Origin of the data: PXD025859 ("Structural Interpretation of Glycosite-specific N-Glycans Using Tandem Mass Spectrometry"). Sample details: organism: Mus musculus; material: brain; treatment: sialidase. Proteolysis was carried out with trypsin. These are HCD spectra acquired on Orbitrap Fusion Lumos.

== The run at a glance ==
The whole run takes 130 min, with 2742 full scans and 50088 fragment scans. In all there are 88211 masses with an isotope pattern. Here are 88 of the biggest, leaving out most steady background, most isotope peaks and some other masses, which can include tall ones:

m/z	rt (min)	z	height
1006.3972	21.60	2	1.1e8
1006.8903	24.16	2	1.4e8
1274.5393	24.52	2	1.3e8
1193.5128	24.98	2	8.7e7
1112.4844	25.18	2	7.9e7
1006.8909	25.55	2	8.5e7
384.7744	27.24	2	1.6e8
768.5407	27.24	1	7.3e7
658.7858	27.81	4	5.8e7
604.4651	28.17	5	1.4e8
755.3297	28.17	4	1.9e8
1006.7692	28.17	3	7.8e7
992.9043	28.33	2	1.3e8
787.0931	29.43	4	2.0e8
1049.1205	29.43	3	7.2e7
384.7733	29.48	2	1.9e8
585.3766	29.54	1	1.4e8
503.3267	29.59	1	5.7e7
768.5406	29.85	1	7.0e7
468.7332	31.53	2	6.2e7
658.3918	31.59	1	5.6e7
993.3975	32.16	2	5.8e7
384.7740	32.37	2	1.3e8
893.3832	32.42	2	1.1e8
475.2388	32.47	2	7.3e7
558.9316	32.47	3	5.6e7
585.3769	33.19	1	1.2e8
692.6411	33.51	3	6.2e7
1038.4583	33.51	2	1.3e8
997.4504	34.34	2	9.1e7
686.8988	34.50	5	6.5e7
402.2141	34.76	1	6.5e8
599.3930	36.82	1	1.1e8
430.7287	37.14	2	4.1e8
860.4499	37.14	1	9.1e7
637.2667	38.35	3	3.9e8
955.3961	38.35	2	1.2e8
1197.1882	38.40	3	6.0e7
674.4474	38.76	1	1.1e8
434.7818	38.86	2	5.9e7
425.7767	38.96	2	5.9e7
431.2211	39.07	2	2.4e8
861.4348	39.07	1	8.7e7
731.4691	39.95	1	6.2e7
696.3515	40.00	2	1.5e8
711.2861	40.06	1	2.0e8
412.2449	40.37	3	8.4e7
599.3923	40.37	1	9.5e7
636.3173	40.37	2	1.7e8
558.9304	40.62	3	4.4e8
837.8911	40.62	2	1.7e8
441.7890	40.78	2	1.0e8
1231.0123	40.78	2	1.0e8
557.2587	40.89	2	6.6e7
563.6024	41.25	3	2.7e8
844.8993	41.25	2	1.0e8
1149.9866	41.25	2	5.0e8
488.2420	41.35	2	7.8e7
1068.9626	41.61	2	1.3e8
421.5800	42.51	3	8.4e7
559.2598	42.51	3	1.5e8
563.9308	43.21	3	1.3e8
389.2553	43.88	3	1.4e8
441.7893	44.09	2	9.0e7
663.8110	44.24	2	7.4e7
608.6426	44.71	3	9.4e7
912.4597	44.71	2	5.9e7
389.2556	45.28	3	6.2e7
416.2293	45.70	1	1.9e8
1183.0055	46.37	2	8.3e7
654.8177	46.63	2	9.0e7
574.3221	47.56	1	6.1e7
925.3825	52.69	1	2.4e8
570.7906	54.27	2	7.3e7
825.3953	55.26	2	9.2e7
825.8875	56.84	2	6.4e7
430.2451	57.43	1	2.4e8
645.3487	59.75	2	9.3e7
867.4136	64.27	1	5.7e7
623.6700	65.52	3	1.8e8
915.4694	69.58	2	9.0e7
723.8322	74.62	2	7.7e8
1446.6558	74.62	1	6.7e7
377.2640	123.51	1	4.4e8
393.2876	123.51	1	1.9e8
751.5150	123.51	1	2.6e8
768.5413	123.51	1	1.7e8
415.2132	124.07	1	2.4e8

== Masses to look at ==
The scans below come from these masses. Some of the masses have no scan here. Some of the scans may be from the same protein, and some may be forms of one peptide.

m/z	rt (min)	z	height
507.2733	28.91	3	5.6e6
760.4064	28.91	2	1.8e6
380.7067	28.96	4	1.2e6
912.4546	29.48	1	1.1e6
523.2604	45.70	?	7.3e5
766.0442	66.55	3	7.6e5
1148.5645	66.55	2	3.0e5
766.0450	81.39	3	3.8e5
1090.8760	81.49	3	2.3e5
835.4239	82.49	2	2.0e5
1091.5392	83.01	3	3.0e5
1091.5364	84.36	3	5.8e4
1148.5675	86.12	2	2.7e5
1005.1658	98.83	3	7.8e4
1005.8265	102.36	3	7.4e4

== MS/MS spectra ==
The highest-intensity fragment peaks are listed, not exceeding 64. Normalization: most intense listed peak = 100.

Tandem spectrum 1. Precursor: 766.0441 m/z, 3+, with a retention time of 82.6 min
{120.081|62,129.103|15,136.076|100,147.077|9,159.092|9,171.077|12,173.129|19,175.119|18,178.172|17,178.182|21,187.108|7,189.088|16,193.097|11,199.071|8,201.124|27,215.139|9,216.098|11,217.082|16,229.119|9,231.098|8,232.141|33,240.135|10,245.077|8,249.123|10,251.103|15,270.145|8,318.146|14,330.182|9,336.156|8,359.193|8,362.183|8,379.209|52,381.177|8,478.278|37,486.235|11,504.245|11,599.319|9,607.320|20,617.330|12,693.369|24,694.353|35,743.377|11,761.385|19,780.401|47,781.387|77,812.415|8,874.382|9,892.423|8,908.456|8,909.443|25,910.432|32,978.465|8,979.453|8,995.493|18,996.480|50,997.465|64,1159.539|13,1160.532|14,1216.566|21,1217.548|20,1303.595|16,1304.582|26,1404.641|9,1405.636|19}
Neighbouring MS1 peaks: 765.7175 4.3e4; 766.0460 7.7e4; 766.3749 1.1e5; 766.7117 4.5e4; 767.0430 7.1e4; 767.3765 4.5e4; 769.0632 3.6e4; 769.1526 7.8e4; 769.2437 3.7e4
Call: LSFTSVGSITSGYSQSSQ(+0.98)VFGR
Estimated probability: 0.98
Ion assignments:
m/z 120.08: imm F
m/z 136.08: imm Y
m/z 171.08: TS-H2O internal
m/z 173.13: a2
m/z 175.12: y1
m/z 187.11: SV internal
m/z 189.09: TS internal
m/z 199.07: SQ(+0.98)-H2O internal
m/z 201.12: b2
m/z 215.14: IT internal
m/z 216.10: SQ internal
m/z 217.08: SQ(+0.98) internal
m/z 229.12: Q(+0.98)V internal
m/z 232.14: y2
m/z 249.12: FT internal
m/z 251.10: YS internal
m/z 318.15: SFT-H2O internal
m/z 330.18: b3-H2O
m/z 336.16: SFT internal
m/z 359.19: GSIT internal
m/z 362.18: y3-NH3
m/z 379.21: y3
m/z 478.28: y4
m/z 607.32: y5
m/z 617.33: b6-H2O
m/z 694.35: y6
m/z 761.39: b8-H2O
m/z 781.39: y7
m/z 892.42: y8-NH3
m/z 909.44: y8
m/z 978.47: y9-H2O
m/z 979.45: y9-NH3
m/z 996.48: y9
m/z 1159.54: y10
m/z 1216.57: y11
m/z 1303.60: y12
m/z 1404.64: y13

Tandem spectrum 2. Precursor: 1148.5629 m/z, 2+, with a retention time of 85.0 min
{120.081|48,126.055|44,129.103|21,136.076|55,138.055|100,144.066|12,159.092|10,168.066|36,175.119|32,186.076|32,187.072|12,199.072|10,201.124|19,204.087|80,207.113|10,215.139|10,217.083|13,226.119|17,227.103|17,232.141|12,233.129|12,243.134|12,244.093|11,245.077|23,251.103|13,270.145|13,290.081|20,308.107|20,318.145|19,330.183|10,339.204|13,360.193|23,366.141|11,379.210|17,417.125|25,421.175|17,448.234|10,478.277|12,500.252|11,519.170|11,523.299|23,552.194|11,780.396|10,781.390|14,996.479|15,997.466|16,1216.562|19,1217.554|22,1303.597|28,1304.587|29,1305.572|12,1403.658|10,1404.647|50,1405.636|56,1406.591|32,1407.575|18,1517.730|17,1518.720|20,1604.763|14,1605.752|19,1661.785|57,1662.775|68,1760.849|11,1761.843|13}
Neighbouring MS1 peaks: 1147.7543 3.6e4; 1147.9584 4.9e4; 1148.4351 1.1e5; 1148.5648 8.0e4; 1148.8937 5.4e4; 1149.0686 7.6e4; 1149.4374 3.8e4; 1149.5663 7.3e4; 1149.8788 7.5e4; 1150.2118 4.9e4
The same neutral mass as scan 1, in a different charge state, but 2 min later. Shared peaks include that scan's y2, y3, y4, y7, y9, y11, y12 and y13.
Call: LSFTSVGSITSGYSQSSQ(+0.98)VFGR
Estimated probability: 0.75
Alternatives: LSFTSVGSITSGYSQ(+0.98)SSQVFGR, probability 0.20
Ion assignments (first sequence):
m/z 120.08: imm F
m/z 136.08: imm Y
m/z 175.12: y1
m/z 201.12: b2
m/z 232.14: y2
m/z 330.18: b3-H2O
m/z 379.21: y3
m/z 478.28: y4
m/z 781.39: y7
m/z 996.48: y9
m/z 1216.56: y11
m/z 1303.60: y12
m/z 1404.65: y13
m/z 1517.73: y14
m/z 1604.76: y15
m/z 1661.79: y16
m/z 1662.78: y16 M+1
m/z 1760.85: y17
m/z 1761.84: y17 M+1

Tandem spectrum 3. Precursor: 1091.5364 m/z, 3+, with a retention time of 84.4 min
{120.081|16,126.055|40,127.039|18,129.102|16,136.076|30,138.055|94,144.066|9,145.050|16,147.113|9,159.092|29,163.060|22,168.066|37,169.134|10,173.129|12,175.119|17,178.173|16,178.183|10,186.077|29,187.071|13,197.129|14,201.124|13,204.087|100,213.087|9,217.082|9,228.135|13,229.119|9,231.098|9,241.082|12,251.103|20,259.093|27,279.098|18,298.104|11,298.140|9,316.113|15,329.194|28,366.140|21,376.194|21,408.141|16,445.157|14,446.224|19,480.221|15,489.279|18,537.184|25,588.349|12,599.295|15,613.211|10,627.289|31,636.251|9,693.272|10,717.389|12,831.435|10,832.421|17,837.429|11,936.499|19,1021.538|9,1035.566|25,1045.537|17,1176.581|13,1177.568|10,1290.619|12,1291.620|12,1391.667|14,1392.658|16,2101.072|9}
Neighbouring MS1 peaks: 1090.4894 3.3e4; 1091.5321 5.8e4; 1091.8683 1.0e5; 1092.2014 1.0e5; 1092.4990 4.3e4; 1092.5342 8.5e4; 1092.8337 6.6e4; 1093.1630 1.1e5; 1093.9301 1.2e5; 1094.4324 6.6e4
Call: LNDHFPLVVWQTGSGTQTNMNVN(+0.98)EVISNR with an M+1 precursor
Estimated probability: 0.70
Alternatives: LNDHFPLVVWQ(+0.98)TGSGTQTNMNVN(+0.98)EVISNR, probability 0.05; LNDHFPLVVWQTGSGTQ(+0.98)TNMNVN(+0.98)EVISNR, probability 0.05
Ion assignments (first sequence):
m/z 120.08: imm F
m/z 159.09: imm W
m/z 175.12: y1
m/z 228.14: b2
m/z 376.19: y3
m/z 480.22: b4
m/z 489.28: y4
m/z 588.35: y5
m/z 599.30: a5
m/z 627.29: b5
m/z 717.39: y6
m/z 832.42: y7
m/z 837.43: b7
m/z 936.50: b8
m/z 1035.57: b9
m/z 1045.54: y9
m/z 1176.58: y10
m/z 1290.62: y11
m/z 1291.62: y11 M+1
m/z 1391.67: y12

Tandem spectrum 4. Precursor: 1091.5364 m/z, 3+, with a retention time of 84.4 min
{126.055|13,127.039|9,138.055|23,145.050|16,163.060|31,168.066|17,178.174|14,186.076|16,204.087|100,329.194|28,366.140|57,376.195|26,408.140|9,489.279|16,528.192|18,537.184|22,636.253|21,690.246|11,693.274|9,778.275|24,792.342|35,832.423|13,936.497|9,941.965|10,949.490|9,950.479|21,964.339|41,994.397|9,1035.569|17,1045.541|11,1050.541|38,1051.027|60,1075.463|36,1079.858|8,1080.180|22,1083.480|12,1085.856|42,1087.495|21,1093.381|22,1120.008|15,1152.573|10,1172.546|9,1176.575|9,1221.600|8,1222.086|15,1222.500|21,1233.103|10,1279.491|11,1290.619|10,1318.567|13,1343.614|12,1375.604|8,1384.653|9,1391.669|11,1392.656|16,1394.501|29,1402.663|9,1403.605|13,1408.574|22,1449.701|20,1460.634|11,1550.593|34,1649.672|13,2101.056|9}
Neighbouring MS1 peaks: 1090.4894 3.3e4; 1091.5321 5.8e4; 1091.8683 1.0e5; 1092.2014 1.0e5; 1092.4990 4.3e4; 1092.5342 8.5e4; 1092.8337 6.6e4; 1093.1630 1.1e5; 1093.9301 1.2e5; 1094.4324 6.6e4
Call: LNDHFPLVVWQTGSGTQTNMNVN(+0.98)EVISNR with an M+1 precursor
Estimated probability: 0.85
Ion assignments:
m/z 376.20: y3
m/z 489.28: y4
m/z 832.42: y7
m/z 936.50: b8
m/z 1035.57: b9
m/z 1045.54: y9
m/z 1176.58: y10
m/z 1290.62: y11
m/z 1391.67: y12

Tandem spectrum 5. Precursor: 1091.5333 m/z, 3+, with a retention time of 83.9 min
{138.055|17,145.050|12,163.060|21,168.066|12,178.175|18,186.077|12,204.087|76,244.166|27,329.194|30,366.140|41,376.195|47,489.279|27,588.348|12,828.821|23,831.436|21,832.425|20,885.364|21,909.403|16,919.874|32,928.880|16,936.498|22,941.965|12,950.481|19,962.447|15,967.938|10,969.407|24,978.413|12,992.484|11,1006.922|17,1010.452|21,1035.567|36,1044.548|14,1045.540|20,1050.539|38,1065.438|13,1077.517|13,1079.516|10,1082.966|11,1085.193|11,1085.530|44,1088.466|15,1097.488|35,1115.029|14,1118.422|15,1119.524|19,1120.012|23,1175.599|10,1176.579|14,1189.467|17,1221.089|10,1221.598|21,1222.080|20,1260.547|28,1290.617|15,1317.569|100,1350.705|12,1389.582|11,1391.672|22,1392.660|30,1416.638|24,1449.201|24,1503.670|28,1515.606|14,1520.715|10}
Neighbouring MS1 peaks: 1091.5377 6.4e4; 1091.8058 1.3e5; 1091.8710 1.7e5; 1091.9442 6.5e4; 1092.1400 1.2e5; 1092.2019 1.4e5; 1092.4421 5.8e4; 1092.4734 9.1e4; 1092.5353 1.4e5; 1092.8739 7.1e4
Call: LNDHFPLVVWQTGSGTQ(+0.98)TN(+0.98)MNVNEVISNR
Estimated probability: 0.30
Alternatives: LNDHFPLVVWQTGSGTQ(+0.98)TNMNVN(+0.98)EVISNR, probability 0.20; LNDHFPLVVWQ(+0.98)TGSGTQTN(+0.98)MNVNEVISNR, probability 0.15; LNDHFPLVVWQTGSGTQ(+0.98)TNMN(+0.98)VNEVISNR, probability 0.10
Ion assignments (first sequence):
m/z 376.20: y3
m/z 489.28: y4
m/z 588.35: y5
m/z 831.44: y7
m/z 936.50: b8
m/z 962.45: y18(2+)
m/z 1035.57: b9
m/z 1044.55: y9
m/z 1085.53: p-H2O(3+)
m/z 1115.03: b20(2+)
m/z 1119.52: y20(2+)
m/z 1175.60: y10
m/z 1221.60: b22(2+)
m/z 1290.62: y11
m/z 1391.67: y12
m/z 1392.66: b25(2+)
m/z 1449.20: b26(2+)
m/z 1503.67: y13-NH3
m/z 1520.72: y13

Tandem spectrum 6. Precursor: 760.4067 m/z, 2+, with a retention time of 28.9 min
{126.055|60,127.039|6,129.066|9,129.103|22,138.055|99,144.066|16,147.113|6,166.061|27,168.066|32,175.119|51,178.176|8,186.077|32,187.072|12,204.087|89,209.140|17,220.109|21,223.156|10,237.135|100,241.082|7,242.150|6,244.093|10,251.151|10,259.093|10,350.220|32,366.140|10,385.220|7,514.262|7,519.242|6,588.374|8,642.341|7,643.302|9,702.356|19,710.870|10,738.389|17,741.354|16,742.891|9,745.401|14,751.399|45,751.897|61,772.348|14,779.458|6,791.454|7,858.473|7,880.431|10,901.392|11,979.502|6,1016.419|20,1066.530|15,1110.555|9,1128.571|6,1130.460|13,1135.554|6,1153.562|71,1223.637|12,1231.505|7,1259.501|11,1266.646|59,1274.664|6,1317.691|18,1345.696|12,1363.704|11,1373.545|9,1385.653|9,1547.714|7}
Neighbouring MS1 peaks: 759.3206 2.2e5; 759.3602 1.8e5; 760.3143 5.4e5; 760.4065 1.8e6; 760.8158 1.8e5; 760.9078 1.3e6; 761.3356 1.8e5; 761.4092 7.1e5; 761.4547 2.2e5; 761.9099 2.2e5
Call: VHISSVRSGYSTAR
Estimated probability: 0.90
Ion assignments:
m/z 175.12: y1
m/z 209.14: a2
m/z 223.16: HI-CO internal
m/z 237.14: b2
m/z 251.15: HI internal
m/z 350.22: b3
m/z 642.34: y12(2+)
m/z 702.36: y13-NH3(2+)
m/z 710.87: y13(2+)
m/z 741.35: y7
m/z 751.40: p-H2O(2+)
m/z 751.90: p-NH3(2+)
m/z 779.46: b7
m/z 880.43: y8-NH3
m/z 979.50: y9-NH3
m/z 1066.53: y10-NH3
m/z 1153.56: y11-NH3
m/z 1266.65: y12-NH3
m/z 1274.66: b12
m/z 1317.69: a13
m/z 1345.70: b13

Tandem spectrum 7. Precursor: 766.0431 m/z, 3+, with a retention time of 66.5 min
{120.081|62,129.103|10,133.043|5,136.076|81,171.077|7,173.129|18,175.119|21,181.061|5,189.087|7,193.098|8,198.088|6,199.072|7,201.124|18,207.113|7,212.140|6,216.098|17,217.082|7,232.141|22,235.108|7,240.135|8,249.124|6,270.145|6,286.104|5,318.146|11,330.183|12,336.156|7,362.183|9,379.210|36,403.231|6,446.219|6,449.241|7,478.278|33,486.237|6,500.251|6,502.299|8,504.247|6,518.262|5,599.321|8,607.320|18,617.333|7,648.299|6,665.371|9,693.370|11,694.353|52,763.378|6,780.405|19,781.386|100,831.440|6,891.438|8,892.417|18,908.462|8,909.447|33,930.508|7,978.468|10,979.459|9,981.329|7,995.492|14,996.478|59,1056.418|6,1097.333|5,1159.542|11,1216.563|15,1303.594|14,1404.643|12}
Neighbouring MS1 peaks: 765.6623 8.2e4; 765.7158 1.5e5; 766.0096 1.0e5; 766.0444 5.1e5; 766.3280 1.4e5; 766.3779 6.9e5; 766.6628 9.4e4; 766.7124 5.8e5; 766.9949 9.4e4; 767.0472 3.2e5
Same precursor as scan 1, but 16 min earlier. Recurring here: scan 1's y6, y7, y8, y9, y10, y11, y12 and y13.
Call: LSFTSVGSITSGYSQSSQ(+0.98)VFGR
Estimated probability: 0.99
Ion assignments:
m/z 120.08: imm F
m/z 136.08: imm Y
m/z 171.08: TS-H2O internal
m/z 173.13: a2
m/z 175.12: y1
m/z 189.09: TS internal
m/z 198.09: SQ-H2O internal
m/z 199.07: SQ(+0.98)-H2O internal
m/z 201.12: b2
m/z 207.11: SF-CO internal
m/z 216.10: SQ internal
m/z 217.08: SQ(+0.98) internal
m/z 232.14: y2
m/z 235.11: SF internal
m/z 249.12: FT internal
m/z 318.15: SFT-H2O internal
m/z 330.18: b3-H2O
m/z 336.16: SFT internal
m/z 362.18: y3-NH3
m/z 379.21: y3
m/z 446.22: y8-H2O(2+)
m/z 449.24: b4
m/z 478.28: y4
m/z 518.26: b5-H2O
m/z 607.32: y5
m/z 617.33: b6-H2O
m/z 694.35: y6
m/z 763.38: y7-H2O
m/z 781.39: y7
m/z 891.44: y8-H2O
m/z 892.42: y8-NH3
m/z 909.45: y8
m/z 978.47: y9-H2O
m/z 979.46: y9-NH3
m/z 996.48: y9
m/z 1159.54: y10
m/z 1216.56: y11
m/z 1303.59: y12
m/z 1404.64: y13

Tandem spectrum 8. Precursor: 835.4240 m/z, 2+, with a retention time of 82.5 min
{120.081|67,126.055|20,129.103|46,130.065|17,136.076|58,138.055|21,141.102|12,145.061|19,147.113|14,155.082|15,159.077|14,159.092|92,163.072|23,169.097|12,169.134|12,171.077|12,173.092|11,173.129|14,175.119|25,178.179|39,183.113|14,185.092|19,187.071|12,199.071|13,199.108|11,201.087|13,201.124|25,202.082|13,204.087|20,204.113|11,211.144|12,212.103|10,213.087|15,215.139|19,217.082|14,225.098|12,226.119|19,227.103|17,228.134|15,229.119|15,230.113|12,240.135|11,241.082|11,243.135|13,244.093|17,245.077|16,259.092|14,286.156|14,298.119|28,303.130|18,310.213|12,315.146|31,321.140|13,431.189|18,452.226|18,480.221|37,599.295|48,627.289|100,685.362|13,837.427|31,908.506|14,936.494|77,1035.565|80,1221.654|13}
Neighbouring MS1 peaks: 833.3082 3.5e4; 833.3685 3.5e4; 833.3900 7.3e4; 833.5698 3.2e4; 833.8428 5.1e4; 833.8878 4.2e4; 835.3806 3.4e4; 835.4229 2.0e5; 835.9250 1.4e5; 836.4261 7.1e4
Call: LNDHFPLVVWQTGSG
Estimated probability: 0.99
Ion assignments:
m/z 120.08: imm F
m/z 145.06: y2-H2O
m/z 159.08: TG internal
m/z 159.09: imm W
m/z 163.07: y2
m/z 202.08: y3-H2O
m/z 211.14: PL internal
m/z 212.10: QT-H2O internal
m/z 228.13: b2
m/z 230.11: QT internal
m/z 286.16: VW internal
m/z 303.13: y4-H2O
m/z 310.21: PLV internal
m/z 315.15: WQ internal
m/z 321.14: y4
m/z 431.19: y5-H2O
m/z 452.23: a4
m/z 480.22: b4
m/z 599.30: a5
m/z 627.29: b5
m/z 837.43: b7
m/z 908.51: a8
m/z 936.49: b8
m/z 1035.57: b9
m/z 1221.65: b10

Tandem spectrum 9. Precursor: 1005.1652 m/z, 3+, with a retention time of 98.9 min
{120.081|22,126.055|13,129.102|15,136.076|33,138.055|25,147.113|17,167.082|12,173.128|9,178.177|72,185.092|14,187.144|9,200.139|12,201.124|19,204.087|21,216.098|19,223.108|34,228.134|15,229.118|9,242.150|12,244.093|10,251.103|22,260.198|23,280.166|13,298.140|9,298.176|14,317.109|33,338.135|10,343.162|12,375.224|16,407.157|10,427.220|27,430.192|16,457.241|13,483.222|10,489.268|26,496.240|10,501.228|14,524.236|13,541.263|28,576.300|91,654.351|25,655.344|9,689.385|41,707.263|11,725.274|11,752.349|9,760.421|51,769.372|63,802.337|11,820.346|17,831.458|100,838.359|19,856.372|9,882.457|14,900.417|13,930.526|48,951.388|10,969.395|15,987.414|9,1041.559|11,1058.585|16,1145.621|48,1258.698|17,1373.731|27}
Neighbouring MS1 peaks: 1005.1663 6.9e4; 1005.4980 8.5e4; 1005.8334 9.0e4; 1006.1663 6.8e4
Call: SYSSSSGSLMPSLENLDLSQVAAISNDLK
Estimated probability: 0.99
Ion assignments:
m/z 129.10: y1-H2O
m/z 136.08: imm Y
m/z 147.11: y1
m/z 167.08: PS-H2O internal
m/z 173.13: SL-CO internal
m/z 185.09: PS internal
m/z 200.14: NL-CO internal
m/z 201.12: SL internal
m/z 216.10: SQ internal
m/z 223.11: a2
m/z 228.13: NL internal
m/z 229.12: LD internal
m/z 242.15: VAA internal
m/z 244.09: EN internal
m/z 251.10: b2
m/z 260.20: y2
m/z 280.17: PSL-H2O internal
m/z 298.18: PSL internal
m/z 317.11: SND internal
m/z 338.14: b3
m/z 343.16: NLD internal
m/z 375.22: y3
m/z 407.16: b4-H2O
m/z 427.22: PSLE internal
m/z 430.19: ISND internal
m/z 489.27: y4
m/z 541.26: PSLEN internal
m/z 576.30: y5
m/z 654.35: PSLENL internal
m/z 689.39: y6
m/z 725.27: b8-H2O
m/z 760.42: y7
m/z 831.46: y8
m/z 838.36: b9-H2O
m/z 856.37: b9
m/z 930.53: y9
m/z 969.40: b10-H2O
m/z 987.41: b10
m/z 1041.56: y10-NH3
m/z 1058.59: y10
m/z 1145.62: y11
m/z 1258.70: y12
m/z 1373.73: y13

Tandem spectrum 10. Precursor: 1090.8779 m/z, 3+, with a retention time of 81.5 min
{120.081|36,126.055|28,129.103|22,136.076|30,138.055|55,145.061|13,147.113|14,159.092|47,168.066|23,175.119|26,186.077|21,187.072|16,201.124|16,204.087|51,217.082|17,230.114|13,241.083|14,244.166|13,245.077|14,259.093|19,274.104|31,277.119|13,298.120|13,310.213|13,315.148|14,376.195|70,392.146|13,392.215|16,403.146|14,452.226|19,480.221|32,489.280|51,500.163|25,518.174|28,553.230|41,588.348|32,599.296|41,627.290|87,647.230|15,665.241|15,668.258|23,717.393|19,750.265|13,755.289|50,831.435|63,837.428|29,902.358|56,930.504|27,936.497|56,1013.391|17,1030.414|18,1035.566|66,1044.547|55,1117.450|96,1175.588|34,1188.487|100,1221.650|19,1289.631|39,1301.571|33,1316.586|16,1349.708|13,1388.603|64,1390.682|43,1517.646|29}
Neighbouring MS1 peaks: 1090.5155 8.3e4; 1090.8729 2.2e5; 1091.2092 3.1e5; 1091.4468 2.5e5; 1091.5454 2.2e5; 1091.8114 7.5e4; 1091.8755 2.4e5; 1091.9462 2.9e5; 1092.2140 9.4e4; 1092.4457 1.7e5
Compared with scan 8, the neutral mass is about 1600.78 Da heavier. The peaks in common include scan 8's b4, b5, b7, b8, b9 and b10.
Call: LNDHFPLVVWQTGSGTQTNMNVNEVISNR
Estimated probability: 0.99
Ion assignments:
m/z 120.08: imm F
m/z 145.06: GS internal
m/z 159.09: imm W
m/z 175.12: y1
m/z 201.12: IS internal
m/z 230.11: QT internal
m/z 310.21: PLV internal
m/z 315.15: WQ internal
m/z 376.20: y3
m/z 452.23: a4
m/z 480.22: b4
m/z 489.28: y4
m/z 588.35: y5
m/z 599.30: a5
m/z 627.29: b5
m/z 717.39: y6
m/z 831.44: y7
m/z 837.43: b7
m/z 930.50: y8
m/z 936.50: b8
m/z 1035.57: b9
m/z 1044.55: y9
m/z 1175.59: y10
m/z 1221.65: b10
m/z 1289.63: y11
m/z 1349.71: b11
m/z 1390.68: y12

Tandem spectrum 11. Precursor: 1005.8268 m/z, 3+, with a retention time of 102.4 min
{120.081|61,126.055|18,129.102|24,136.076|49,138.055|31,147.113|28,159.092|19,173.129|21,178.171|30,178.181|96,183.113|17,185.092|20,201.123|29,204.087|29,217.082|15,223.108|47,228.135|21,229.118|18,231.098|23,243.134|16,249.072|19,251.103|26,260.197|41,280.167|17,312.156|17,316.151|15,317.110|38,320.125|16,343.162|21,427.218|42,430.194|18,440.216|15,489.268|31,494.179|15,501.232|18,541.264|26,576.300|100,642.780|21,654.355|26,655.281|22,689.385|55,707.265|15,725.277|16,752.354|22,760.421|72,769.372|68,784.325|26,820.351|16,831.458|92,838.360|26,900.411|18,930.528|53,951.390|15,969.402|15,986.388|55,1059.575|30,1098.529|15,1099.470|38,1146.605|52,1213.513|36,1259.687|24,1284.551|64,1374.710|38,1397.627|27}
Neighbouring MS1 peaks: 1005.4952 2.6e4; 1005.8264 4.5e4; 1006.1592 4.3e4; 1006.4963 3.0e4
Call: SYSSSSGSLMPSLENLDLSQ(+0.98)VAAISNDLK with an M+1 precursor
Estimated probability: 0.85
Ion assignments:
m/z 129.10: y1-H2O
m/z 136.08: imm Y
m/z 147.11: y1
m/z 173.13: SL-CO internal
m/z 183.11: SL-H2O internal
m/z 185.09: PS internal
m/z 201.12: SL internal
m/z 217.08: SQ(+0.98) internal
m/z 223.11: a2
m/z 228.14: NL internal
m/z 229.12: LD internal
m/z 243.13: LE internal
m/z 251.10: b2
m/z 260.20: y2
m/z 316.15: DLS internal
m/z 317.11: SND internal
m/z 320.13: b3-H2O
m/z 343.16: NLD internal
m/z 427.22: PSLE internal
m/z 430.19: ISND internal
m/z 489.27: y4
m/z 541.26: PSLEN internal
m/z 576.30: y5
m/z 689.39: y6
m/z 725.28: b8-H2O
m/z 760.42: y7
m/z 831.46: y8
m/z 838.36: b9-H2O
m/z 930.53: y9
m/z 969.40: b10-H2O
m/z 1059.58: y10
m/z 1146.61: y11
m/z 1259.69: y12
m/z 1374.71: y13

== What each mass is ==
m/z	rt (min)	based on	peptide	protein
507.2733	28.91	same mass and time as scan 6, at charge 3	VHISSVRSGYSTAR	Nefl
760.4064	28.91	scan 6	VHISSVRSGYSTAR	Nefl
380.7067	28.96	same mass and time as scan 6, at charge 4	VHISSVRSGYSTAR	Nefl
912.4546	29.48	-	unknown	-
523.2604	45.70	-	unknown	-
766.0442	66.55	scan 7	LSFTSVGSITSGYSQSSQ(+0.98)VFGR	Nefl
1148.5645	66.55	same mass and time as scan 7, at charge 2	LSFTSVGSITSGYSQSSQ(+0.98)VFGR	Nefl
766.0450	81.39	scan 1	LSFTSVGSITSGYSQSSQ(+0.98)VFGR	Nefl
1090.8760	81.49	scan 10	LNDHFPLVVWQTGSGTQTNMNVNEVISNR	Fh
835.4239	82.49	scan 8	LNDHFPLVVWQTGSG	Fh
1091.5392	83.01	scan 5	LNDHFPLVVWQTGSGTQ(+0.98)TN(+0.98)MNVNEVISNR (only a guess)	Fh, if the peptide is right
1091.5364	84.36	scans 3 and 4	LNDHFPLVVWQTGSGTQTNMNVN(+0.98)EVISNR with an M+1 precursor	Fh
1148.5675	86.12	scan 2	LSFTSVGSITSGYSQSSQ(+0.98)VFGR (site uncertain)	Nefl
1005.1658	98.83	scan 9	SYSSSSGSLMPSLENLDLSQVAAISNDLK	Nefl
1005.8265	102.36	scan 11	SYSSSSGSLMPSLENLDLSQ(+0.98)VAAISNDLK with an M+1 precursor	Nefl

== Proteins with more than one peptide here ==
- Scans 1, 2, 6, 7, 9 and 11: 3 peptides of Neurofilament light polypeptide (Nefl, P08551). These scans cover residues 24-37, 56-84 and 401-422 of its 543 residues.
- Scans 4, 8 and 10: 2 peptides of Fumarate hydratase, mitochondrial (Fh, P97807). These scans cover residues 129-157 of its 507 residues. Scans 3 and 5 may belong here too.